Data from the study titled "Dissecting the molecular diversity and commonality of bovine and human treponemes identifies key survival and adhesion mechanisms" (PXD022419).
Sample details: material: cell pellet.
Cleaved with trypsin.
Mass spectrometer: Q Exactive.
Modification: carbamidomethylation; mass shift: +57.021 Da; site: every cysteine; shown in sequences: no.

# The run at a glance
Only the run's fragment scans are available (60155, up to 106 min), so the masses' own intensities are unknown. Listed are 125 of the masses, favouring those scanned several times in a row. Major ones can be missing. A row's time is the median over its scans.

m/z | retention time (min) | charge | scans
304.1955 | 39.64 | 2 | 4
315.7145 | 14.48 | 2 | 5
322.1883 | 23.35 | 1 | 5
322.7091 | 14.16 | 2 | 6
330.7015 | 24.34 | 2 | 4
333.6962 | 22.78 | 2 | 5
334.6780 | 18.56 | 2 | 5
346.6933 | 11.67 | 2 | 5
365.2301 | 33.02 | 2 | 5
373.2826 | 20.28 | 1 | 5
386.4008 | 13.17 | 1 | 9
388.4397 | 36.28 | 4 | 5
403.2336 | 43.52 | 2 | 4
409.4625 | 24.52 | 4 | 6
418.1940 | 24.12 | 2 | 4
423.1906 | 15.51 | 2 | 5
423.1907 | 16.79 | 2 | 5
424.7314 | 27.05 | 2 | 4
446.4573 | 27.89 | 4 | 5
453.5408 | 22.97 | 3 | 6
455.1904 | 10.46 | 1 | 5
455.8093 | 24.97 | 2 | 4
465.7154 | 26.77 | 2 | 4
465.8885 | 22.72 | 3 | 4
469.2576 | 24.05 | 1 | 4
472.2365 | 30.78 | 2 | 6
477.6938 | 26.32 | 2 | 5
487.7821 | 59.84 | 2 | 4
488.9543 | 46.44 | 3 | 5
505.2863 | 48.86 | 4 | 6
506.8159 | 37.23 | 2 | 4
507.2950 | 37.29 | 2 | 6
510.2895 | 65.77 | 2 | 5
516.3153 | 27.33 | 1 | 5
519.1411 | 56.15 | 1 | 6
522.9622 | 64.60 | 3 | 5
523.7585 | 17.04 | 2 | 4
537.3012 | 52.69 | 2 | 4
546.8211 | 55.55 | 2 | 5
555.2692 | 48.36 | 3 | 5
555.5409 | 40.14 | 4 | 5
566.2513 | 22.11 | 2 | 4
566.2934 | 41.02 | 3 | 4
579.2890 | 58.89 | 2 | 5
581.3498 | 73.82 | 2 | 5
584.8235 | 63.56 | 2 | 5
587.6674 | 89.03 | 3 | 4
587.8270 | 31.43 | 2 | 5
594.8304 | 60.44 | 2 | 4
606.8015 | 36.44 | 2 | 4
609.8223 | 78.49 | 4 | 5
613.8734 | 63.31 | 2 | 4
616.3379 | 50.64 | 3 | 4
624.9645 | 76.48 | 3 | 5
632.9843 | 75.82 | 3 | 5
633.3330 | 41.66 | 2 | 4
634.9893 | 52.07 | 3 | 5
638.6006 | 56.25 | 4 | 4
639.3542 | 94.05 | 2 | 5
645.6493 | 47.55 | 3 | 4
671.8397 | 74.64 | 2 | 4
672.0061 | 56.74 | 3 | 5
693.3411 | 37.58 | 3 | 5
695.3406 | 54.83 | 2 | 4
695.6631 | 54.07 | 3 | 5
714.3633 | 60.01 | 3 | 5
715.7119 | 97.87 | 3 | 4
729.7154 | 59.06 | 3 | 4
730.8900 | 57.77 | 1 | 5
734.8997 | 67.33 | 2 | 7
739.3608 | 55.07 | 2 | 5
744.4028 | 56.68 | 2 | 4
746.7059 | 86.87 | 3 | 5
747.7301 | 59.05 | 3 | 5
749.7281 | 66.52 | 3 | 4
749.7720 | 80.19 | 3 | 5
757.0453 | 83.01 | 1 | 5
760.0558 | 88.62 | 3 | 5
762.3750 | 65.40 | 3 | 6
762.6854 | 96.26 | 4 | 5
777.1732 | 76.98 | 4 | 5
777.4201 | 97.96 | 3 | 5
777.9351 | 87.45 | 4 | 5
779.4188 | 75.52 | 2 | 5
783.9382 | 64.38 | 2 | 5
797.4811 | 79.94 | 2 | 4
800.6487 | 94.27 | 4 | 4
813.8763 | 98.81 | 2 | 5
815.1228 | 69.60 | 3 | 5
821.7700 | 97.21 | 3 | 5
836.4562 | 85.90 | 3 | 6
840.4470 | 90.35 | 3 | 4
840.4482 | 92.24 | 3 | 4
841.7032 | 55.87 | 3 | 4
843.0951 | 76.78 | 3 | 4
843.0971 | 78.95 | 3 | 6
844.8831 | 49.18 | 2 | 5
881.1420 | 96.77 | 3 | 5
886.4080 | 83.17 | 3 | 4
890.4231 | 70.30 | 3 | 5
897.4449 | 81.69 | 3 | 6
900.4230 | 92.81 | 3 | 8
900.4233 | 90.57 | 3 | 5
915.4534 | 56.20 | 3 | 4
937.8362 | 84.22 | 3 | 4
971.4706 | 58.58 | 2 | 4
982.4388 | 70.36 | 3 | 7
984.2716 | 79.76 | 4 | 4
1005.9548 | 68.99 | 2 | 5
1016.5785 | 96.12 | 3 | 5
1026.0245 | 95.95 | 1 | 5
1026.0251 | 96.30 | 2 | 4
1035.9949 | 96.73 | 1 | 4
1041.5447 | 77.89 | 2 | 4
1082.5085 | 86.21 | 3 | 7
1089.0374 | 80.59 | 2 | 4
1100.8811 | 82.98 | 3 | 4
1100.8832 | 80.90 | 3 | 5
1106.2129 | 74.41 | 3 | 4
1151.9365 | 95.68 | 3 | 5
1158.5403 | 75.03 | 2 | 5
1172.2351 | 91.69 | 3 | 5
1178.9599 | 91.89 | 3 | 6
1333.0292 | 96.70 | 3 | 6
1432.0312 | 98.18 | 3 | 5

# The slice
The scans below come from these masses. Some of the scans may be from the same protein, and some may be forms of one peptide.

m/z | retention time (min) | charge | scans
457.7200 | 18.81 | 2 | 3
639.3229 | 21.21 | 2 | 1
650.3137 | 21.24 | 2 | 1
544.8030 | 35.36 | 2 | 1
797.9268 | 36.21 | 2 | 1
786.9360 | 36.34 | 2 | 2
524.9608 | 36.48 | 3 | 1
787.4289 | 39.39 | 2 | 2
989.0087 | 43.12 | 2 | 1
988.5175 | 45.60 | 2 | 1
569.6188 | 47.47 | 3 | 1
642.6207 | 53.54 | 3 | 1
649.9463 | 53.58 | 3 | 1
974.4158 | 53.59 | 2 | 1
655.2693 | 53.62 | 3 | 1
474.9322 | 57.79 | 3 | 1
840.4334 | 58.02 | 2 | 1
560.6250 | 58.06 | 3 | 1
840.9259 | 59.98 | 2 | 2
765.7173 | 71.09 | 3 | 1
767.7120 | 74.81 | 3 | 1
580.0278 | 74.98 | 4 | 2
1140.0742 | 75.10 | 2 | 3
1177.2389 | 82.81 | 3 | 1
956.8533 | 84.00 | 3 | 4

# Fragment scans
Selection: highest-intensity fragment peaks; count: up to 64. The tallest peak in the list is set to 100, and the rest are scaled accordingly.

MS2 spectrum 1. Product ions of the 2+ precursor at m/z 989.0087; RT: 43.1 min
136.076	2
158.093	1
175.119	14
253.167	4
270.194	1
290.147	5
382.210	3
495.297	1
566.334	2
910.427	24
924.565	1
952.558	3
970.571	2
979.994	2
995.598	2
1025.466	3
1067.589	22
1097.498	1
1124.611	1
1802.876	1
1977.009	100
Identified fragments: {"imm. Y": 136.076, "y1-NH3+": 158.093, "y1+": 175.119, "b2-NH3+": 253.167, "b2+": 270.194, "y2+": 290.147, "b3-NH3+": 382.210, "b4-NH3+": 495.297, "b5-NH3+": 566.334, "y8+": 910.427, "a9+": 924.565, "b9+": 952.558, "p-H2O++": 979.994, "y9+": 1025.466, "b10+": 1067.589, "b11+": 1124.611, "b17+": 1802.876, "p+": 1977.009}
Ranking:
#1 IRELAVQAAN(deam)GIYSAEDR	0.45
#2 LRELAVQAAN(deam)GIYSAEDR	0.45
Source protein: Flagellin (flaB, A0A0B7GSK7, Treponema phagedenis)

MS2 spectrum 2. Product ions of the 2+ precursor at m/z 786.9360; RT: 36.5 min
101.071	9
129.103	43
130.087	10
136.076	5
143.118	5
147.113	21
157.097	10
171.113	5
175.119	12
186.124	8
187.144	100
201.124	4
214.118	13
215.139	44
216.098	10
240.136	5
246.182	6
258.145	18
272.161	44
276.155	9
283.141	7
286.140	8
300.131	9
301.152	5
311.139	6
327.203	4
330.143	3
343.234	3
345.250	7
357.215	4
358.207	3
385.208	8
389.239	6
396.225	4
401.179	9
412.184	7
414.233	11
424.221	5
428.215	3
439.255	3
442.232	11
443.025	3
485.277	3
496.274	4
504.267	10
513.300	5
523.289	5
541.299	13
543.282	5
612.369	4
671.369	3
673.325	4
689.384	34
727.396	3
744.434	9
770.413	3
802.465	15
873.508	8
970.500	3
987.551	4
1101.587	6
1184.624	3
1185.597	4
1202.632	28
Identified fragments: {"y1-H2O+": 129.103, "y1-NH3+": 130.087, "int LG-CO": 143.118, "y1+": 147.113, "int GV": 157.097, "int LG": 171.113, "int GK": 186.124, "a2+": 187.144, "int VT": 201.124, "b2+": 215.139, "int TN": 216.098, "y2-H2O+": 258.145, "b3+": 272.161, "y2+": 276.155, "int NNA": 300.131, "int GKD": 301.152, "int TNN": 330.143, "int KDI": 357.215, "y3+": 389.239, "int TNNA": 401.179, "int IGKD": 414.233, "y9-H2O++": 485.277, "y4+": 504.267, "y6-H2O+": 671.369, "y6+": 689.384, "y7+": 802.465, "y8+": 873.508, "y9+": 987.551, "y10+": 1101.587, "b12+": 1184.624, "y11+": 1202.632}
Ranking:
#1 TLGVTNNAIGKDIEK	0.99
Source protein: Flagellin (flaB, A0A0B7GSK7, Treponema phagedenis)

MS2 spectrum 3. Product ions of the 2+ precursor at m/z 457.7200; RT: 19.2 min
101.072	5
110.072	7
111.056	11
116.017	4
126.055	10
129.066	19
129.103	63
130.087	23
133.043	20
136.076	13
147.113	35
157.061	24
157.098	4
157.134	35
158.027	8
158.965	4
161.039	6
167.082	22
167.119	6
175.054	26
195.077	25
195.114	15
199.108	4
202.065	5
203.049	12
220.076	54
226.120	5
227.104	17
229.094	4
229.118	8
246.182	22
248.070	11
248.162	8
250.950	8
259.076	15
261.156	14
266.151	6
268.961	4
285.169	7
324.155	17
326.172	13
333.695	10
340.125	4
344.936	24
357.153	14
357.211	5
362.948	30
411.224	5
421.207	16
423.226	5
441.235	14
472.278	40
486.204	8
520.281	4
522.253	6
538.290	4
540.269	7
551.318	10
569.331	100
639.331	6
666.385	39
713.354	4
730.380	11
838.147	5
Identified fragments: {"a1+": 101.072, "y1-H2O+": 129.103, "y1-NH3+": 130.087, "imm. Y": 136.076, "y1+": 147.113, "y2+": 248.162, "b2-NH3+": 259.076, "y3+": 411.224, "b4-H2O+": 486.204, "y4-H2O+": 522.253, "y4+": 540.269, "y5+": 639.331}
Ranking:
#1 QM(ox)VEYTK	0.90
Source protein: Flagellin (flaB, A0A0B7GSK7, Treponema phagedenis)

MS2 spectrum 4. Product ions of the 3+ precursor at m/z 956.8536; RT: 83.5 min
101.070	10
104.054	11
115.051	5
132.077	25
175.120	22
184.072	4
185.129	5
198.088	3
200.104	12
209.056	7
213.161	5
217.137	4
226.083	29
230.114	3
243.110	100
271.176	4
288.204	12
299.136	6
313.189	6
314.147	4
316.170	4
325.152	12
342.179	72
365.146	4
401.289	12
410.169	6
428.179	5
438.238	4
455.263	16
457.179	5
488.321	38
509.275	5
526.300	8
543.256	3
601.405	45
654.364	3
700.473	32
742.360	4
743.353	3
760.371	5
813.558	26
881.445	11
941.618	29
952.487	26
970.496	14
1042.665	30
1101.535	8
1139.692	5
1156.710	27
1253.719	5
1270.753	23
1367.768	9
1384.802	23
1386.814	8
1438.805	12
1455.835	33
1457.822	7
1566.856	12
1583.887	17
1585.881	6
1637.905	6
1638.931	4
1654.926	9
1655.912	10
Identified fragments: {"imm. Q": 101.070, "imm. M": 104.054, "y1+": 175.120, "int LA": 185.129, "int AQ": 200.104, "int VL": 213.161, "b2-NH3+": 226.083, "int TQ": 230.114, "b2+": 243.110, "y2-NH3+": 271.176, "y2+": 288.204, "int LAQ": 313.189, "int QAN": 314.147, "int AML": 316.170, "b3-NH3+": 325.152, "b3+": 342.179, "y3+": 401.289, "b4-NH3+": 438.238, "b4+": 455.263, "y4+": 488.321, "b5-NH3+": 509.275, "b5+": 526.300, "y5+": 601.405, "b6+": 654.364, "y6+": 700.473, "y7+": 813.558, "b9-H2O+": 881.445, "y8+": 941.618, "b10-H2O+": 952.487, "b10+": 970.496, "y9+": 1042.665, "b11+": 1101.535, "y10-NH3+": 1139.692, "y10+": 1156.710, "y11-NH3+": 1253.719, "y11+": 1270.753, "y12-NH3+": 1367.768, "y12+": 1384.802, "y13-NH3+": 1438.805, "y13+": 1455.835, "y14-NH3+": 1566.856, "y14+": 1583.887, "y15-NH3+": 1637.905, "y15+": 1654.926}
Ranking:
#1 NQVLAQSGTAMLAQANNNTQLVLSLLR	0.99
Source protein: Flagellin (flaB, A0A0B7GSK7, Treponema phagedenis)

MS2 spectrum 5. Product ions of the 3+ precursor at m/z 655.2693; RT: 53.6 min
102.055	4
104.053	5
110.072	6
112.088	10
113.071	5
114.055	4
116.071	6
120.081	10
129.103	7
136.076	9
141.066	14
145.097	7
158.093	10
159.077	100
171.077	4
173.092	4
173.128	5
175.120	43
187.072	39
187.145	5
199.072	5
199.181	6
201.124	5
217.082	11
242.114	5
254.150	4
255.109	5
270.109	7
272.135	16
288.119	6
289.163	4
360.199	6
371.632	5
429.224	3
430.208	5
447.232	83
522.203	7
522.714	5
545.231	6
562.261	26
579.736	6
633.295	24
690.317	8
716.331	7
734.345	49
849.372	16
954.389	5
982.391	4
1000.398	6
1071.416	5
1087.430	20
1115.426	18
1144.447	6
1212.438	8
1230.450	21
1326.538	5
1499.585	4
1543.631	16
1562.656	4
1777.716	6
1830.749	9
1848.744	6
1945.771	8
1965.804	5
Identified fragments: none
Ranking: no confident match

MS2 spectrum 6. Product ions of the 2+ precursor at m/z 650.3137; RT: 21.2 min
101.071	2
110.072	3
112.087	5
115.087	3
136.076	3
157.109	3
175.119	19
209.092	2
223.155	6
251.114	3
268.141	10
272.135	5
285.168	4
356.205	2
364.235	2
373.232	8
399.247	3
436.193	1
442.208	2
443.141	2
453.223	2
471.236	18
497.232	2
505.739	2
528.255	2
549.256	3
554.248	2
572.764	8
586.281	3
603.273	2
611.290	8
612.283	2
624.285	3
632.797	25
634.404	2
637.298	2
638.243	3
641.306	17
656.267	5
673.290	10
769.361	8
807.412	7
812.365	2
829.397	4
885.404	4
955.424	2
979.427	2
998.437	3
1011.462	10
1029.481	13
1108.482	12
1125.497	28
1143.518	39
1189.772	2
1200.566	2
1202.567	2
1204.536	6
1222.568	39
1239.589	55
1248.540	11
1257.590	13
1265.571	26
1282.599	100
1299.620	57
Identified fragments: {"a1+": 101.071, "imm. R-NH3": 112.087, "imm. Y": 136.076, "y1-H2O+": 157.109, "y1+": 175.119, "b2-NH3+": 268.141, "y2-NH3+": 272.135, "b2+": 285.168, "b3+": 356.205, "b8++": 442.208, "b9-H2O++": 497.232, "b10-H2O++": 554.248, "y10++": 586.281, "p-H2O++": 641.306, "y7+": 807.412, "y9-NH3+": 998.437, "b9+": 1011.462, "b10-NH3+": 1108.482, "b10+": 1125.497, "p+": 1299.620}
Ranking:
#1 QRADLGGYQNR and a sodium ion in place of a proton (+21.982 Da), position not fixed by the fragments	0.90
Source protein: Flagellin (flaB, A0A0B7GSK7, Treponema phagedenis)

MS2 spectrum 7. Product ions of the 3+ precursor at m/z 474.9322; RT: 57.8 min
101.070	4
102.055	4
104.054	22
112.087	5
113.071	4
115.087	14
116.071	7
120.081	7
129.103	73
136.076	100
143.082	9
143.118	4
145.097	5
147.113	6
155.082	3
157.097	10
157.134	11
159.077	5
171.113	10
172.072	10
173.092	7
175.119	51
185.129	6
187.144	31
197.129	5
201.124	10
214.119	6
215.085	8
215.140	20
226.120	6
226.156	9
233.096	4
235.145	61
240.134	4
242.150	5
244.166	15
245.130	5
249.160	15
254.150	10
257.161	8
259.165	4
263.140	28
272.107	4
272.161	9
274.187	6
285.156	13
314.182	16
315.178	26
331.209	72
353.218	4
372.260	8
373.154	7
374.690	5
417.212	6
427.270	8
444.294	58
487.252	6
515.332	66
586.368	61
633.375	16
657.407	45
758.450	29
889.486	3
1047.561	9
Identified fragments: {"imm. M": 104.054, "imm. R-NH3": 112.087, "int AA-CO": 115.087, "int GV-CO": 129.103, "imm. Y": 136.076, "int AA": 143.082, "int IG-CO": 143.118, "int TA-CO": 145.097, "int TA-H2O": 155.082, "int GV": 157.097, "int AL-CO": 157.134, "int GT": 159.077, "int IG": 171.113, "int TA": 173.092, "y1+": 175.119, "int AL": 185.129, "int AAA": 214.119, "int TM-H2O": 215.085, "int TM": 233.096, "a2+": 235.145, "int ALG": 242.150, "b2-H2O+": 245.130, "int IGT-H2O": 254.150, "y2-NH3+": 257.161, "b2+": 263.140, "int IGT": 272.161, "y2+": 274.187, "y3-NH3+": 314.182, "y3+": 331.209, "y4-NH3+": 427.270, "y4+": 444.294, "y5+": 515.332, "y6+": 586.368, "y7+": 657.407, "y8+": 758.450, "y9+": 889.486, "y11+": 1047.561}
Ranking:
#1 VYIGTMTAAALGVR	0.99
Source protein: Flagellin (flaB, A0A0B7GSK7, Treponema phagedenis)

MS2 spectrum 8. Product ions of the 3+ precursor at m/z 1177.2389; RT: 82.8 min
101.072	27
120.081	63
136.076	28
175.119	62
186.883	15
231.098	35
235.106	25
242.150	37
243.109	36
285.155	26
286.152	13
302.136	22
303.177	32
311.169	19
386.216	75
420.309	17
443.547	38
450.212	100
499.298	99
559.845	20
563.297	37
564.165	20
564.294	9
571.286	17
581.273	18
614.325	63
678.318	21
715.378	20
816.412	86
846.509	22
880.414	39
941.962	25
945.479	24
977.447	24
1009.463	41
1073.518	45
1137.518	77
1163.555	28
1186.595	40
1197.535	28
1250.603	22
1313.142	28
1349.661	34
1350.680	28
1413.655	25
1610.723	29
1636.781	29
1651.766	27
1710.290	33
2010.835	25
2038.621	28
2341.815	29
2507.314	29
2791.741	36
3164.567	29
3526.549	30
Identified fragments: {"imm. Q": 101.072, "imm. F": 120.081, "imm. Y": 136.076, "y1+": 175.119, "b3+": 285.155, "y2-NH3+": 286.152, "y2+": 303.177, "y3-CH4SO+": 386.216, "y3+": 450.212, "y4-CH4SO+": 499.298, "y4+": 563.297, "b6+": 571.286, "y5-CH4SO+": 614.325, "y5+": 678.318, "y7+": 880.414, "y8+": 1009.463, "y9-CH4SO+": 1073.518, "y9+": 1137.518, "y10+": 1250.603, "y11-CH4SO+": 1349.661, "y11+": 1413.655, "y14-CH4SO+": 1636.781}
Ranking:
#1 GLNQASQNASNGISFIQVTEGYLQETTDIM(ox)QR	0.60
#2 GLNQASTNASNGVNFIQVTEAYLQETTDIM(ox)QR	0.30

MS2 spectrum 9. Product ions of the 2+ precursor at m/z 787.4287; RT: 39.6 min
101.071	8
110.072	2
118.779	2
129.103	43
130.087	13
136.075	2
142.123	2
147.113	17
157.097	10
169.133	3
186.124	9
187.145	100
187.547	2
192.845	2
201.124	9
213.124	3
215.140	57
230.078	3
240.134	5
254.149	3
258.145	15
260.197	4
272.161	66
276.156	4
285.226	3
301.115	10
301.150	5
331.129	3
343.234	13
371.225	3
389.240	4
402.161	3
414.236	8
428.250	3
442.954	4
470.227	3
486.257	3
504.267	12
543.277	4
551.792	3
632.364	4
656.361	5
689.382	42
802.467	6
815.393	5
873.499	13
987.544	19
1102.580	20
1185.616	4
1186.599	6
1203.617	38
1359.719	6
Compared with scan 2, this peptide measures about 0.99 Da heavier. The peaks in common include that scan's y1+, y2+, y3+, y4+, y6+, y7+, y8+ and y9+. Shifted by that mass: scan 2's b12+ to 1185.616, y10+ to 1102.580, y11+ to 1203.617.
Identified fragments: {"y1-H2O+": 129.103, "y1-NH3+": 130.087, "y1+": 147.113, "int GV": 157.097, "int GK": 186.124, "a2+": 187.145, "int VT": 201.124, "b2+": 215.140, "int N(deam)N": 230.078, "b3-H2O+": 254.149, "y2-H2O+": 258.145, "b3+": 272.161, "y2+": 276.156, "int N(deam)NA": 301.115, "int GKD": 301.150, "a4+": 343.234, "b4+": 371.225, "y3+": 389.240, "int TN(deam)NA": 402.161, "int IGKD": 414.236, "y8-H2O++": 428.250, "y4-H2O+": 486.257, "y4+": 504.267, "y10-NH3++": 543.277, "y10++": 551.792, "y5+": 632.364, "y6+": 689.382, "y7+": 802.467, "y8+": 873.499, "y9+": 987.544, "y10+": 1102.580, "b12+": 1185.616, "y11-NH3+": 1186.599, "y11+": 1203.617, "y13+": 1359.719}
Ranking:
#1 TLGVTN(deam)NAIGKDIEK	0.90
#2 TLGVTNN(deam)AIGKDIEK	0.05
Source protein: Flagellin (flaB, A0A0B7GSK7, Treponema phagedenis)

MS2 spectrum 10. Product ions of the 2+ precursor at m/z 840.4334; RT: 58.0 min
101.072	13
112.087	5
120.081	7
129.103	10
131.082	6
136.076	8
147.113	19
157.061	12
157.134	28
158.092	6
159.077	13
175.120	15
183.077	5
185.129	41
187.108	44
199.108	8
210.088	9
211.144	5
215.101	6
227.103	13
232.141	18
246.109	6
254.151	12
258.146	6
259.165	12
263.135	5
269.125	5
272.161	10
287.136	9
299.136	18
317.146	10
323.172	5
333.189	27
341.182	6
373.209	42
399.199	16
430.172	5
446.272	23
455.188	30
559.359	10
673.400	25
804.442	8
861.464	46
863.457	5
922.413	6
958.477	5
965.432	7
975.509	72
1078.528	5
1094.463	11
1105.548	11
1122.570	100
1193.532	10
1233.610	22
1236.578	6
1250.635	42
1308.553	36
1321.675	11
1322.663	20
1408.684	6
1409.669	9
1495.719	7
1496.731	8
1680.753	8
Identified fragments: {"imm. Q": 101.072, "imm. R-NH3": 112.087, "imm. F": 120.081, "int AS-CO": 131.082, "a2+": 157.134, "y1-NH3+": 158.092, "int AS": 159.077, "y1+": 175.120, "b2+": 185.129, "y2+": 232.141, "int ASS": 246.109, "b3-H2O+": 254.151, "int SAQ-H2O": 269.125, "b3+": 272.161, "int SAQ": 287.136, "int ASSA": 317.146, "y3+": 333.189, "b4-H2O+": 341.182, "y4+": 446.272, "y5+": 559.359, "y6+": 673.400, "y7+": 804.442, "y8+": 861.464, "y9-NH3+": 958.477, "y9+": 975.509, "y10-NH3+": 1105.548, "y10+": 1122.570, "y11-NH3+": 1233.610, "y11+": 1250.635, "y12+": 1321.675, "y14+": 1495.719, "y14+ M+1": 1496.731}
Ranking:
#1 IASSAQFNGMNLLTGR	0.99
Source protein: Flagellin (flaB, A0A0B7GSK7, Treponema phagedenis)

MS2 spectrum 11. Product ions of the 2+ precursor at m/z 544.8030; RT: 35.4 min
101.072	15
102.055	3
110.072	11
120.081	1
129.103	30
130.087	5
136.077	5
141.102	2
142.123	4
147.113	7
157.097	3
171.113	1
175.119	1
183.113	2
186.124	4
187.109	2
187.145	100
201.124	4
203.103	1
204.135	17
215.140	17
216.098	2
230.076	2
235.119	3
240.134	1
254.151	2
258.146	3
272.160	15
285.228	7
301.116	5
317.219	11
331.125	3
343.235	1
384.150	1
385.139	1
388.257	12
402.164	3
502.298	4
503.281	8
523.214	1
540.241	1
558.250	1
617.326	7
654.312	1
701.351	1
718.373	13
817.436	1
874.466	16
Relative to scan 9, this peptide measures about 485.25 Da lighter. Recurring here: that scan's b2+, b3+ and y1+. Moved by the same mass: that scan's y6+ to 204.135 (y2+ here), y7+ to 317.219 (y3+ here), y8+ to 388.257 (y4+ here), y10+ to 617.326 (y6+ here), y11+ to 718.373 (y7+ here).
Identified fragments: {"y1-H2O+": 129.103, "y1-NH3+": 130.087, "y1+": 147.113, "int GV": 157.097, "int LG": 171.113, "int VT-H2O": 183.113, "y2-H2O+": 186.124, "y2-NH3+": 187.109, "a2+": 187.145, "int VT": 201.124, "y2+": 204.135, "b2+": 215.140, "int TN": 216.098, "int NN(deam)": 230.076, "int GVT-H2O": 240.134, "b3-H2O+": 254.151, "int GVT": 258.146, "b3+": 272.160, "int NN(deam)A": 301.116, "y3+": 317.219, "int TNN(deam)": 331.125, "y4+": 388.257, "int TNN(deam)A": 402.164, "y5+": 503.281, "y6+": 617.326, "b7+": 701.351, "y7+": 718.373, "y8+": 817.436, "y9+": 874.466}
Ranking:
#1 TLGVTNN(deam)AIGK	0.70
#2 TLGVTN(deam)NAIGK	0.25
Source protein: Flagellin (flaB, A0A0B7GSK7, Treponema phagedenis)

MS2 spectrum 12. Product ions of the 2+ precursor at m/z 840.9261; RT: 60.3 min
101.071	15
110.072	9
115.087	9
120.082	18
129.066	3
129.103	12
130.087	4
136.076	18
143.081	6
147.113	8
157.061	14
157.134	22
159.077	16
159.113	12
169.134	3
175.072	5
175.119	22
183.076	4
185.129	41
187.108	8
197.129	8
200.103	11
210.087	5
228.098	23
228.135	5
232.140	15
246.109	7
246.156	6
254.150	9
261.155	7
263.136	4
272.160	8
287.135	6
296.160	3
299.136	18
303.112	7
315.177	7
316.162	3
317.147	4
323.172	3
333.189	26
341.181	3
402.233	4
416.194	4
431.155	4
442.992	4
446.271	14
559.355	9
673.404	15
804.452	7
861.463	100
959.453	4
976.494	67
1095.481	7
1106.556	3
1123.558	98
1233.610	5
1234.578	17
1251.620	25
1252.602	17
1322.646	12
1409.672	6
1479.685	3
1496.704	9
Compared with scan 10, the neutral mass is about 0.99 Da heavier. Recurring here: scan 10's y1+, y2+, y3+, y4+, y5+, y6+, y7+ and y8+. Shifted by that mass: scan 10's y9+ to 976.494, y10+ to 1123.558, y11+ to 1251.620, y12+ to 1322.646, y14+ to 1496.704.
Identified fragments: {"imm. Q": 101.071, "imm. F": 120.082, "int SS-H2O": 157.061, "a2+": 157.134, "int AS": 159.077, "int SS": 175.072, "y1+": 175.119, "b2+": 185.129, "int AQ": 200.103, "int ASS-H2O": 228.098, "int NL": 228.135, "y2+": 232.140, "int ASS": 246.109, "b3-H2O+": 254.150, "b3+": 272.160, "int SAQ": 287.135, "int GMN": 303.112, "y3-H2O+": 315.177, "y3-NH3+": 316.162, "int ASSA": 317.147, "y3+": 333.189, "b4-H2O+": 341.181, "int GMNL": 416.194, "y4+": 446.271, "y5+": 559.355, "y6+": 673.404, "y7+": 804.452, "y8+": 861.463, "y9-NH3+": 959.453, "y9+": 976.494, "y10+": 1123.558, "y11-H2O+": 1233.610, "y11-NH3+": 1234.578, "y11+": 1251.620, "y12+": 1322.646, "y13+": 1409.672, "y14-NH3+": 1479.685, "y14+": 1496.704}
Ranking:
#1 IASSAQFN(deam)GMNLLTGR	0.99
Source protein: Flagellin (flaB, A0A0B7GSK7, Treponema phagedenis)

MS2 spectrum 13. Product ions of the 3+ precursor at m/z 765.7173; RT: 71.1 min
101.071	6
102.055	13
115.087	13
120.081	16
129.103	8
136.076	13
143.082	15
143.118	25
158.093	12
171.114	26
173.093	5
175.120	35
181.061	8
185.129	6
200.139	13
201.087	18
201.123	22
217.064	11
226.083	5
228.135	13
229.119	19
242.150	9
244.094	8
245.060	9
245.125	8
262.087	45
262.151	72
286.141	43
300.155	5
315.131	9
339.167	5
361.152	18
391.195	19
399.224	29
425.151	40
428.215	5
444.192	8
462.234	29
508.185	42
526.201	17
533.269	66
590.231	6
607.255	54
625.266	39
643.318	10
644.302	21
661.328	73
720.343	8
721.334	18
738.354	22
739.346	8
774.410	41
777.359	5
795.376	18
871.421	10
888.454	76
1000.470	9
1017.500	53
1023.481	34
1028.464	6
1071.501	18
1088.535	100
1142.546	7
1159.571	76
Identified fragments: {"imm. Q": 101.071, "imm. E": 102.055, "int AA-CO": 115.087, "imm. Y": 136.076, "int AA": 143.082, "int IG-CO": 143.118, "y1-NH3+": 158.093, "int IG": 171.114, "int AE-CO": 173.093, "y1+": 175.120, "int IA": 185.129, "int NL-CO": 200.139, "int AE": 201.087, "int TV": 201.123, "int EN-H2O": 226.083, "int NL": 228.135, "int LD": 229.119, "int LQ": 242.150, "int EN": 244.094, "b2-NH3+": 245.060, "y2-NH3+": 245.125, "b2+": 262.087, "y2+": 262.151, "int GLD": 286.141, "int DIA": 300.155, "int AEN": 315.131, "b3-CH4SO+": 361.152, "y3+": 391.195, "int IGLD": 399.224, "b3+": 425.151, "int AENL": 428.215, "y4+": 462.234, "b4-H2O+": 508.185, "b4+": 526.201, "y5+": 533.269, "b5-H2O+": 607.255, "b5+": 625.266, "y6-H2O+": 643.318, "y6-NH3+": 644.302, "y6+": 661.328, "b6-H2O+": 720.343, "b6-NH3+": 721.334, "b6+": 738.354, "y7+": 774.410, "b7-H2O+": 777.359, "b7+": 795.376, "y8-NH3+": 871.421, "y8+": 888.454, "y9-NH3+": 1000.470, "y9+": 1017.500, "b9+": 1023.481, "y10-NH3+": 1071.501, "y10+": 1088.535, "y11-NH3+": 1142.546, "y11+": 1159.571}
Ranking:
#1 M(ox)NYTVIGLDIAAENLQAAESR	0.99
Source protein: Flagellin (flaB, A0A0B7GSK7, Treponema phagedenis)

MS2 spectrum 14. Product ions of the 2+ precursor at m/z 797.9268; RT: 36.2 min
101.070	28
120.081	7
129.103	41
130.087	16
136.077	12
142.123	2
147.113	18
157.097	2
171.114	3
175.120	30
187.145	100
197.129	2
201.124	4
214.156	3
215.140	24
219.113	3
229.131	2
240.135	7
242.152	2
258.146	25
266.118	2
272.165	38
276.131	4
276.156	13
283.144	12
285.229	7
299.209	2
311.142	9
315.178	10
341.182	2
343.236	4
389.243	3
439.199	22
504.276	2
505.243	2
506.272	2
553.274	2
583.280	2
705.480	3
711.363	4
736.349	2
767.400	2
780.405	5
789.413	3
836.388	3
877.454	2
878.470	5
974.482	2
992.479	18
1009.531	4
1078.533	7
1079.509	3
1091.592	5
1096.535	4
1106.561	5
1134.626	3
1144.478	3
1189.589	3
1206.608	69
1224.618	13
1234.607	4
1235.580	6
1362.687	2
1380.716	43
Identified fragments: none
Ranking: not identified

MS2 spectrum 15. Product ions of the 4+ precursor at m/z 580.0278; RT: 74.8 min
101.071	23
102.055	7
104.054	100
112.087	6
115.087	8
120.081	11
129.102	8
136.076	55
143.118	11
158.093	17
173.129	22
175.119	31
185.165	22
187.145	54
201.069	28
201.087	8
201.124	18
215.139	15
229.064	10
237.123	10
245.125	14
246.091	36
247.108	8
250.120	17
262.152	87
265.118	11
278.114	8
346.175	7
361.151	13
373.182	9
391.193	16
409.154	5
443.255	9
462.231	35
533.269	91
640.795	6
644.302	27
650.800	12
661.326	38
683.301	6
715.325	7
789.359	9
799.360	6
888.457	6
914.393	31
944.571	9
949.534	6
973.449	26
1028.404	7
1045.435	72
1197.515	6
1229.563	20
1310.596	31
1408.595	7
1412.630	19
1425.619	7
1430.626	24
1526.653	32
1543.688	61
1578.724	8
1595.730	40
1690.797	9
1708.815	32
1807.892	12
Relative to scan 13, this peptide measures about 21.95 Da heavier. The peaks in common include that scan's y1+, y2+, y3+, y4+, y5+, y6+ and y8+.
Identified fragments: {"imm. Q": 101.071, "imm. E": 102.055, "imm. M": 104.054, "imm. R-NH3": 112.087, "imm. Y": 136.076, "y1-NH3+": 158.093, "int TV-CO": 173.129, "y1+": 175.119, "int AE": 201.087, "int TV": 201.124, "b2-NH3+": 229.064, "int YT-CO": 237.123, "y2-NH3+": 245.125, "b2+": 246.091, "int YT-H2O": 247.108, "int NY-CO": 250.120, "y2+": 262.152, "int YT": 265.118, "int NY": 278.114, "y3-H2O+": 373.182, "y3+": 391.193, "b3+": 409.154, "y4+": 462.231, "y5+": 533.269, "y6-NH3+": 644.302, "y6+": 661.326, "y15-H2O++": 789.359, "y8+": 888.457, "y11+": 1197.515, "y12+": 1310.596, "y13-NH3+": 1408.595, "y13+": 1425.619, "b14-NH3+": 1526.653, "b14+": 1543.688, "y15-NH3+": 1578.724, "y15+": 1595.730, "y16-H2O+": 1690.797, "y16+": 1708.815, "y17+": 1807.892}
Ranking:
#1 MNYTVIGLDIAAENLQAAESR with a calcium ion in place of two protons (+37.947 Da); the site is not settled	0.90
Source protein: Flagellin (flaB, A0A0B7GSK7, Treponema phagedenis)

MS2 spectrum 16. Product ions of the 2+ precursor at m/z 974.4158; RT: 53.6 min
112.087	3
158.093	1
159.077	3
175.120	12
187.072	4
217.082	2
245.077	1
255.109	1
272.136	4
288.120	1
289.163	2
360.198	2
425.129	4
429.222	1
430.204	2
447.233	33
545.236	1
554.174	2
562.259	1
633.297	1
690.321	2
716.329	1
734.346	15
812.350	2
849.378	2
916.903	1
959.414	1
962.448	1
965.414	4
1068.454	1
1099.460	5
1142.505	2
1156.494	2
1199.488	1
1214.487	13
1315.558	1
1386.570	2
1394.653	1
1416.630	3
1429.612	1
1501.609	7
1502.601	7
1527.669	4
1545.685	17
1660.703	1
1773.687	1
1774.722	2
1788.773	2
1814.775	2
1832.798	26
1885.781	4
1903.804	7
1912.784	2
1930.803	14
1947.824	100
Identified fragments: {"imm. R-NH3": 112.087, "y1-NH3+": 158.093, "a2+": 159.077, "y1+": 175.120, "b2+": 187.072, "int TD": 217.082, "y2-NH3+": 272.136, "b3+": 288.120, "y2+": 289.163, "y3+": 360.198, "y4-H2O+": 429.222, "y4-NH3+": 430.204, "y4+": 447.233, "y5-NH3+": 545.236, "b5+": 554.174, "y5+": 562.259, "y6+": 633.297, "y7-H2O+": 716.329, "y7+": 734.346, "y8+": 849.378, "y17++": 916.903, "y9+": 962.448, "p-H2O++": 965.414, "b10+": 1099.460, "b11+": 1214.487, "b13+": 1386.570, "y13+": 1394.653, "b14+": 1501.609, "b14+ M+1": 1502.601, "y14-H2O+": 1527.669, "y14+": 1545.685, "y15+": 1660.703, "y17-H2O+": 1814.775, "y17+": 1832.798, "p+": 1947.824}
Ranking:
#1 DATDESIMTLDTADSANR + a sodium ion in place of a proton (+21.982 Da) (site open)	0.90
Source protein: Flagellin (flaB, A0A0B7GSK7, Treponema phagedenis)

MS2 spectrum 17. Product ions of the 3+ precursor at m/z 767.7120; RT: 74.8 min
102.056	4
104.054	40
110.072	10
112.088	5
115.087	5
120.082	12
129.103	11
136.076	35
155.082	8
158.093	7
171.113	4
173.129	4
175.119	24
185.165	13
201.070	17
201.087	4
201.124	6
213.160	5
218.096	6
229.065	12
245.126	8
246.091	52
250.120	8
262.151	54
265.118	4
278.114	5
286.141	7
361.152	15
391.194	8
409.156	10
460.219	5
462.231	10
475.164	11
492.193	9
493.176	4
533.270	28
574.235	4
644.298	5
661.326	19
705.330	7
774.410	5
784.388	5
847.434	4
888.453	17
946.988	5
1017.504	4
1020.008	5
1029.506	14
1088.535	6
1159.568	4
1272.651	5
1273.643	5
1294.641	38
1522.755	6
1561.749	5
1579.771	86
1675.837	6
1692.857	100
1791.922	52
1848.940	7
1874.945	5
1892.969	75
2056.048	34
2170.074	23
Relative to scan 13, the neutral mass is about 5.98 Da heavier. Recurring here: that scan's y4+, y5+, y6+, y7+, y8+, y9+, y10+ and y11+.
Identified fragments: {"imm. E": 102.056, "imm. M": 104.054, "imm. R-NH3": 112.088, "imm. Y": 136.076, "y1-NH3+": 158.093, "int IG": 171.113, "int TV-CO": 173.129, "y1+": 175.119, "int VI-CO": 185.165, "int AE": 201.087, "int TV": 201.124, "int VI": 213.160, "a2+": 218.096, "b2-NH3+": 229.065, "y2-NH3+": 245.126, "b2+": 246.091, "int NY-CO": 250.120, "y2+": 262.151, "int YT": 265.118, "int NY": 278.114, "y3+": 391.194, "b3+": 409.156, "y4+": 462.231, "b4-H2O+": 492.193, "b4-NH3+": 493.176, "y5+": 533.270, "y6-NH3+": 644.298, "y6+": 661.326, "y13++": 705.330, "y7+": 774.410, "y8+": 888.453, "y18++": 946.988, "y9+": 1017.504, "y19-NH3++": 1020.008, "y10+": 1088.535, "y11+": 1159.568, "y12+": 1272.651, "y14+": 1522.755, "y15-H2O+": 1561.749, "y15+": 1579.771, "y16-NH3+": 1675.837, "y16+": 1692.857, "y17+": 1791.922, "y18-H2O+": 1874.945, "y18+": 1892.969, "y19+": 2056.048, "y20+": 2170.074}
Ranking:
#1 MNYTVIGLDIAAENLQAAESR with a sodium ion in place of a proton (+21.982 Da); the site is not settled	0.90
Source protein: Flagellin (flaB, A0A0B7GSK7, Treponema phagedenis)

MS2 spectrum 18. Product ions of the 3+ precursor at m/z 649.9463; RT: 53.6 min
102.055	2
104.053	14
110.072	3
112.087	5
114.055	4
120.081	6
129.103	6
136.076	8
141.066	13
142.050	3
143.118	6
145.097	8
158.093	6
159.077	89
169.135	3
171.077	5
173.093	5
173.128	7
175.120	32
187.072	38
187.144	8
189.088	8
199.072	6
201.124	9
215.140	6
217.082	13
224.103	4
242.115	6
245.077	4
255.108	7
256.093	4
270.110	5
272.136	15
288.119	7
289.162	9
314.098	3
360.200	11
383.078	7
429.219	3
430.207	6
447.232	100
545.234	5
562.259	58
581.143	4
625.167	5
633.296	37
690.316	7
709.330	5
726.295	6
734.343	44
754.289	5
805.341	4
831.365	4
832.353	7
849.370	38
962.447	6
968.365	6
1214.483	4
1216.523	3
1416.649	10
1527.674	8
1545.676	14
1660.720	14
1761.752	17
Same neutral mass as scan 16, in a different charge state and at about the same time. The peaks in common include scan 16's y4+, y5+, y6+, y7+, y8+, y9+, y14+ and y15+.
Identified fragments: {"imm. M": 104.053, "imm. R-NH3": 112.087, "int AT-CO": 145.097, "y1-NH3+": 158.093, "a2+": 159.077, "int AT": 173.093, "int SI-CO": 173.128, "y1+": 175.120, "b2+": 187.072, "int TL-CO": 187.144, "int TD-CO": 189.088, "int TD-H2O": 199.072, "int SI": 201.124, "int TL": 215.140, "int TD": 217.082, "b3-H2O+": 270.110, "y2-NH3+": 272.136, "b3+": 288.119, "y2+": 289.162, "y3+": 360.200, "y4-H2O+": 429.219, "y4-NH3+": 430.207, "y4+": 447.232, "y5-NH3+": 545.234, "y5+": 562.259, "y6+": 633.296, "a7+": 726.295, "y7+": 734.343, "b7+": 754.289, "y8-H2O+": 831.365, "y8-NH3+": 832.353, "y8+": 849.370, "y9+": 962.447, "b9-H2O+": 968.365, "b11+": 1214.483, "y14-H2O+": 1527.674, "y14+": 1545.676, "y15+": 1660.720, "y16+": 1761.752}
Ranking:
#1 DATDESIMTLDTADSANR with a sodium ion in place of a proton (+21.982 Da) (unlocalised)	0.90
Source protein: Flagellin (flaB, A0A0B7GSK7, Treponema phagedenis)

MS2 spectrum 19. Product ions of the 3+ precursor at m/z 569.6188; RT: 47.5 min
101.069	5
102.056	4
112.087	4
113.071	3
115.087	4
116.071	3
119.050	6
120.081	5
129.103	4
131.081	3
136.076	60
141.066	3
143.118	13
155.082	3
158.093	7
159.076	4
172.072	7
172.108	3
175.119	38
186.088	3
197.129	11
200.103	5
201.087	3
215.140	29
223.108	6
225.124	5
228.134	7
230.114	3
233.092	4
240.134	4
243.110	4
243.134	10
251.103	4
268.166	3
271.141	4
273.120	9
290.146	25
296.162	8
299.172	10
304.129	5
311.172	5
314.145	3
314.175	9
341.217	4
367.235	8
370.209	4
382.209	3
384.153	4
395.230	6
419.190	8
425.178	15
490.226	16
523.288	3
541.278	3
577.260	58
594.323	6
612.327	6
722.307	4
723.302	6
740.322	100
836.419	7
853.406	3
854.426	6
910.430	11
Identified fragments: {"a1+": 102.056, "imm. R-NH3": 112.087, "int SA-CO": 131.081, "imm. Y": 136.076, "int SA-H2O": 141.066, "y1-NH3+": 158.093, "int SA": 159.076, "int NG": 172.072, "int QA-CO": 172.108, "y1+": 175.119, "int AN": 186.088, "int QA": 200.103, "int AE": 201.087, "a2+": 215.140, "int YS-CO": 223.108, "b2-H2O+": 225.124, "int VQ": 228.134, "int YS-H2O": 233.092, "int ANG": 243.110, "b2+": 243.134, "int YS": 251.103, "int QAA": 271.141, "y2-NH3+": 273.120, "y2+": 290.146, "b3-H2O+": 296.162, "int AVQ": 299.172, "int AANG": 314.145, "b3+": 314.175, "int AVQA": 370.209, "b4-H2O+": 395.230, "y3+": 419.190, "y4+": 490.226, "b5-H2O+": 523.288, "y5+": 577.260, "b6-H2O+": 594.323, "y6-H2O+": 722.307, "y6-NH3+": 723.302, "y6+": 740.322, "b9-H2O+": 836.419, "y7+": 853.406, "y8+": 910.430}
Ranking:
#1 ELAVQAANGIYSAEDR	0.99
Source protein: Flagellin (flaB, A0A0B7GSK7, Treponema phagedenis)

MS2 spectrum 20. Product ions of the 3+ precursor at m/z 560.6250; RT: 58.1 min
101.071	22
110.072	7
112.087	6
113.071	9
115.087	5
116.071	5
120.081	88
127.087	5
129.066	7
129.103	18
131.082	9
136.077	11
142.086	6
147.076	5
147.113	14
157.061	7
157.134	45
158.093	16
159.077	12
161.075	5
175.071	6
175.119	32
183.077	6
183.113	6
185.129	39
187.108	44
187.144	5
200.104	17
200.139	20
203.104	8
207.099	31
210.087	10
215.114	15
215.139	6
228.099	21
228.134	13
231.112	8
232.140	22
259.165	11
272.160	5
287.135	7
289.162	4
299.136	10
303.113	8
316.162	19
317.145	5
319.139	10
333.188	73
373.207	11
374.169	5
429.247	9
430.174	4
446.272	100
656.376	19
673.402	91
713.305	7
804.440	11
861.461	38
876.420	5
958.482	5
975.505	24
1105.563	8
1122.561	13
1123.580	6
The same neutral mass as scan 10, at another charge and at about the same time. The peaks in common include that scan's y1+, y2+, y3+, y4+, y6+, y7+, y8+ and y9+.
Identified fragments: {"imm. Q": 101.071, "imm. R-NH3": 112.087, "imm. F": 120.081, "int AS-CO": 131.082, "int SS-CO": 147.076, "int SS-H2O": 157.061, "a2+": 157.134, "y1-NH3+": 158.093, "int AS": 159.077, "int SS": 175.071, "y1+": 175.119, "b2+": 185.129, "int LT-CO": 187.144, "int AQ": 200.104, "int NL-CO": 200.139, "y2-NH3+": 215.114, "int LT": 215.139, "int NL": 228.134, "y2+": 232.140, "b3+": 272.160, "int SAQ": 287.135, "int NGM": 303.113, "y3-NH3+": 316.162, "int ASSA": 317.145, "int FNG": 319.139, "y3+": 333.188, "int SSAQ": 374.169, "y4-NH3+": 429.247, "y4+": 446.272, "y6-NH3+": 656.376, "y6+": 673.402, "y7+": 804.440, "y8+": 861.461, "b9+": 876.420, "y9-NH3+": 958.482, "y9+": 975.505}
Ranking:
#1 IASSAQFNGMNLLTGR	0.99
Source protein: Flagellin (flaB, A0A0B7GSK7, Treponema phagedenis)

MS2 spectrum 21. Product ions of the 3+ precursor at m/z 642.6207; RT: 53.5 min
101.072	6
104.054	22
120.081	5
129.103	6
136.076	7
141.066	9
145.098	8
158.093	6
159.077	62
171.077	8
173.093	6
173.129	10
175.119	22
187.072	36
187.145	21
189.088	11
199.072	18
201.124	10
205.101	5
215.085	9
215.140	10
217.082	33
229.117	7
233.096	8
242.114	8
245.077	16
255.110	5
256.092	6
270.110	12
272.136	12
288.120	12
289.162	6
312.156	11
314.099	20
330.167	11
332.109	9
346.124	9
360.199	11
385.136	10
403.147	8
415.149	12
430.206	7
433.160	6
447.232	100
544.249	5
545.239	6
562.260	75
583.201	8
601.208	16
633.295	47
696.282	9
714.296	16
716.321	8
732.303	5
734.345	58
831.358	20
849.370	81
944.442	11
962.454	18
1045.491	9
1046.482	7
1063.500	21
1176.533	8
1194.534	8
Relative to scan 16, the neutral mass is about 21.98 Da lighter. Recurring here: that scan's y2+, y3+, y4+, y5+, y6+, y7+, y8+ and y9+.
Identified fragments: {"imm. M": 104.054, "int AT-CO": 145.098, "y1-NH3+": 158.093, "a2+": 159.077, "int AT": 173.093, "int SI-CO": 173.129, "y1+": 175.119, "b2+": 187.072, "int TL-CO": 187.145, "int TD-CO": 189.088, "int TD-H2O": 199.072, "int SI": 201.124, "int MT-CO": 205.101, "int MT-H2O": 215.085, "int TL": 215.140, "int TD": 217.082, "int LD": 229.117, "int MT": 233.096, "int DE": 245.077, "b3-H2O+": 270.110, "y2-NH3+": 272.136, "b3+": 288.120, "y2+": 289.162, "int ESI-H2O": 312.156, "int DES-H2O": 314.099, "int ESI": 330.167, "int DES": 332.109, "int TDE": 346.124, "y3+": 360.199, "b4-H2O+": 385.136, "b4+": 403.147, "y4-NH3+": 430.206, "int TDES": 433.160, "y4+": 447.232, "y5-H2O+": 544.249, "y5+": 562.260, "b6-H2O+": 601.208, "y6+": 633.295, "b7-H2O+": 714.296, "b7+": 732.303, "y7+": 734.345, "y8-H2O+": 831.358, "y8+": 849.370, "y9-H2O+": 944.442, "y9+": 962.454, "y10-H2O+": 1045.491, "y10-NH3+": 1046.482, "y10+": 1063.500, "y11-H2O+": 1176.533, "y11+": 1194.534}
Ranking:
#1 DATDESIMTLDTADSANR	0.99
Source protein: Flagellin (flaB, A0A0B7GSK7, Treponema phagedenis)

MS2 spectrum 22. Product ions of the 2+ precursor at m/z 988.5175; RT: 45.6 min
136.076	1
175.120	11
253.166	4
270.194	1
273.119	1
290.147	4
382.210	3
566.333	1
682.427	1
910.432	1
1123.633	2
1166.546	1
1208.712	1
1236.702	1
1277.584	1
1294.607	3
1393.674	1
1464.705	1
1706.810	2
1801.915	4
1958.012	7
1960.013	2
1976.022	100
Identified fragments: {"imm. Y": 136.076, "y1+": 175.120, "b2-NH3+": 253.166, "b2+": 270.194, "y2-NH3+": 273.119, "y2+": 290.147, "b3-NH3+": 382.210, "b5-NH3+": 566.333, "b6+": 682.427, "y8+": 910.432, "b11+": 1123.633, "y11+": 1166.546, "a12+": 1208.712, "b12+": 1236.702, "y12-NH3+": 1277.584, "y12+": 1294.607, "y13+": 1393.674, "y14+": 1464.705, "b17+": 1801.915, "p+": 1976.022}
Ranking:
#1 IRELAVQAANGIYSAEDR	0.50
#2 LRELAVQAANGIYSAEDR	0.50
Source protein: Flagellin (flaB, A0A0B7GSK7, Treponema phagedenis)

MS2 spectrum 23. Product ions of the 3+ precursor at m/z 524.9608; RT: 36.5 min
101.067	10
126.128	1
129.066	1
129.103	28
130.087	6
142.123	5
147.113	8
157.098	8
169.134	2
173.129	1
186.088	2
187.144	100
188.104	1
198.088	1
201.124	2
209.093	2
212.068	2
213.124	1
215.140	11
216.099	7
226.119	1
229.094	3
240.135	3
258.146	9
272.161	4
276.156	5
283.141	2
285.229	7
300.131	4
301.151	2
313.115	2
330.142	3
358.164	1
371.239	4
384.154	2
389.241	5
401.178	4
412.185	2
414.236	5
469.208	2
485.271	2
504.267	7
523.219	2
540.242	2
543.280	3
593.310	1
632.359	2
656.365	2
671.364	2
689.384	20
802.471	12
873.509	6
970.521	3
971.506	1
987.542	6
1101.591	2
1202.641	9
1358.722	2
Same neutral mass as scan 2, at another charge and at about the same time. Shared peaks include that scan's y3+, y4+, y6+, y7+, y8+, y9+, y10+ and y11+.
Identified fragments: {"y1-H2O+": 129.103, "y1-NH3+": 130.087, "y1+": 147.113, "int GV": 157.098, "int VT-CO": 173.129, "int NA": 186.088, "a2+": 187.144, "int TN-CO": 188.104, "int TN-H2O": 198.088, "int VT": 201.124, "b2+": 215.140, "int TN": 216.099, "int NN": 229.094, "y2-H2O+": 258.146, "b3+": 272.161, "y2+": 276.156, "int NNA": 300.131, "int GKD": 301.151, "int TNN": 330.142, "int DIE": 358.164, "y3+": 389.241, "int TNNA": 401.178, "int IGKD": 414.236, "y9-H2O++": 485.271, "y4+": 504.267, "y11-NH3++": 593.310, "y5+": 632.359, "y6+": 689.384, "y7+": 802.471, "y8+": 873.509, "y9-NH3+": 970.521, "y9+": 987.542, "y10+": 1101.591, "y11+": 1202.641, "y13+": 1358.722}
Ranking:
#1 TLGVTNNAIGKDIEK	0.99
Source protein: Flagellin (flaB, A0A0B7GSK7, Treponema phagedenis)

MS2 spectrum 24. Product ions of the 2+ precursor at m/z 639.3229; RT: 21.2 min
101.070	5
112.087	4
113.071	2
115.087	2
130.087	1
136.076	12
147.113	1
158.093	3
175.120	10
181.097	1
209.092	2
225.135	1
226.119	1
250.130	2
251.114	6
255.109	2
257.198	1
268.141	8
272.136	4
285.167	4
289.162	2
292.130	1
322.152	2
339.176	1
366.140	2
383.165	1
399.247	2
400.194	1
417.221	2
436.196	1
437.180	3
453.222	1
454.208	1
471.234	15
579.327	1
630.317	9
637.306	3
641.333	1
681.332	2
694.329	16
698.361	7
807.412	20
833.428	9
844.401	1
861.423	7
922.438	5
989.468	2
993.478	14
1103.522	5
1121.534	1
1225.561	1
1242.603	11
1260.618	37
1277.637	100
Compared with scan 6, the neutral mass is about 21.98 Da lighter. Recurring here: that scan's b2+, y1+ and y7+. Shifted by that mass: scan 6's b10+ to 1103.522.
Identified fragments: {"a1+": 101.070, "imm. R-NH3": 112.087, "imm. Y": 136.076, "y1-NH3+": 158.093, "y1+": 175.120, "b2-NH3+": 268.141, "y2-NH3+": 272.136, "b2+": 285.167, "y2+": 289.162, "int YQ": 292.130, "b3-NH3+": 339.176, "y3-NH3+": 400.194, "y3+": 417.221, "b4-H2O+": 453.222, "b4-NH3+": 454.208, "b4+": 471.234, "p-H2O++": 630.317, "y5+": 637.306, "b6+": 641.333, "b7-NH3+": 681.332, "y6+": 694.329, "b7+": 698.361, "y7+": 807.412, "a8+": 833.428, "b8-NH3+": 844.401, "b8+": 861.423, "y8+": 922.438, "y9+": 993.478, "b10+": 1103.522, "p+": 1277.637}
Ranking:
#1 QRADLGGYQNR	0.99
Source protein: Flagellin (flaB, A0A0B7GSK7, Treponema phagedenis)

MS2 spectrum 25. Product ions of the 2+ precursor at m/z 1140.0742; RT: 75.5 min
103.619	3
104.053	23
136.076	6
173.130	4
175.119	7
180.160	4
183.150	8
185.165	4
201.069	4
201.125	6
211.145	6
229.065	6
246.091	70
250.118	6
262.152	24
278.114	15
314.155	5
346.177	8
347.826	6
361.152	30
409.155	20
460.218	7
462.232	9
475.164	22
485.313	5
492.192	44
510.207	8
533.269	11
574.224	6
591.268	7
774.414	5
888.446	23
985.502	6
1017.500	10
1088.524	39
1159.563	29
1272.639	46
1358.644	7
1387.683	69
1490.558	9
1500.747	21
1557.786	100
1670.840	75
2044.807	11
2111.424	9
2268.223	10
Relative to scan 13, the neutral mass is about 16.00 Da lighter. The peaks in common include that scan's y2+, y4+, y5+, y7+, y8+, y9+, y10+ and y11+. Shifted by that mass: scan 13's b2+ to 246.091, b3+ to 409.155, b4+ to 510.207.
Identified fragments: {"imm. M": 104.053, "imm. Y": 136.076, "int TV-CO": 173.130, "y1+": 175.119, "int TV": 201.125, "b2-NH3+": 229.065, "b2+": 246.091, "int NY-CO": 250.118, "y2+": 262.152, "int NY": 278.114, "b3+": 409.155, "y4+": 462.232, "b4-H2O+": 492.192, "b4+": 510.207, "y5+": 533.269, "b5-H2O+": 591.268, "y7+": 774.414, "y8+": 888.446, "y9+": 1017.500, "y10+": 1088.524, "y11+": 1159.563, "y12+": 1272.639, "y13+": 1387.683, "y14+": 1500.747, "y15+": 1557.786, "y16+": 1670.840}
Ranking:
#1 MNYTVIGLDIAAENLQAAESR	0.99
Source protein: Flagellin (flaB, A0A0B7GSK7, Treponema phagedenis)

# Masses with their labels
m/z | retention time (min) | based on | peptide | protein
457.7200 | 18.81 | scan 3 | QM(ox)VEYTK | flaB
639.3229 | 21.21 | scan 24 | QRADLGGYQNR | flaB
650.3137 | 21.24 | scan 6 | QRADLGGYQNR + a sodium ion in place of a proton (+21.982 Da) (site open) | flaB
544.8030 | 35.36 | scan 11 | TLGVTNN(deam)AIGK (site uncertain) | flaB
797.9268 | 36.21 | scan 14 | unlabelled | -
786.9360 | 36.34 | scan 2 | TLGVTNNAIGKDIEK | flaB
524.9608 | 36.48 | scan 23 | TLGVTNNAIGKDIEK | flaB
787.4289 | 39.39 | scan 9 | TLGVTN(deam)NAIGKDIEK (site uncertain) | flaB
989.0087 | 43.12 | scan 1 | IRELAVQAAN(deam)GIYSAEDR (I or L uncertain) | flaB
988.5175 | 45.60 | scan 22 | IRELAVQAANGIYSAEDR (I or L uncertain) | flaB
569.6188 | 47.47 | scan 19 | ELAVQAANGIYSAEDR | flaB
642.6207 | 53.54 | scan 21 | DATDESIMTLDTADSANR | flaB
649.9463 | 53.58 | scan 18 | DATDESIMTLDTADSANR, carrying a sodium ion in place of a proton (+21.982 Da) at an undetermined site | flaB
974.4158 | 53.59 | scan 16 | DATDESIMTLDTADSANR with a sodium ion in place of a proton (+21.982 Da) (unlocalised) | flaB
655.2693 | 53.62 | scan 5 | unlabelled | -
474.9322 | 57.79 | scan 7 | VYIGTMTAAALGVR | flaB
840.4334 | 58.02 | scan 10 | IASSAQFNGMNLLTGR | flaB
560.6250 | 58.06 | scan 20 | IASSAQFNGMNLLTGR | flaB
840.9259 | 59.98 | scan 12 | IASSAQFN(deam)GMNLLTGR | flaB
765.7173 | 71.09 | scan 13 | M(ox)NYTVIGLDIAAENLQAAESR | flaB
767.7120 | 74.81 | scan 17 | MNYTVIGLDIAAENLQAAESR, carrying a sodium ion in place of a proton (+21.982 Da) at an undetermined site | flaB
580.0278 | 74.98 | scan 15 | MNYTVIGLDIAAENLQAAESR with a calcium ion in place of two protons (+37.947 Da) (unlocalised) | flaB
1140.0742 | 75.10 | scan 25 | MNYTVIGLDIAAENLQAAESR | flaB
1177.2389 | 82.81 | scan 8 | GLNQASQNASNGISFIQVTEGYLQETTDIM(ox)QR (uncertain) | -
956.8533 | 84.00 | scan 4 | NQVLAQSGTAMLAQANNNTQLVLSLLR | flaB

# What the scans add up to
- Scans 1, 2, 3, 4, 6, 7, 9, 10, 11, 12, 13, 15, 16, 17, 18, 19, 20, 21, 22, 23, 24 and 25: 11 peptides of Flagellin (flaB, A0A0B7GSK7, Treponema phagedenis). These scans cover residues 15-29, 90-107, 124-139, 167-198, 213-244 and 253-286 of its 286 residues.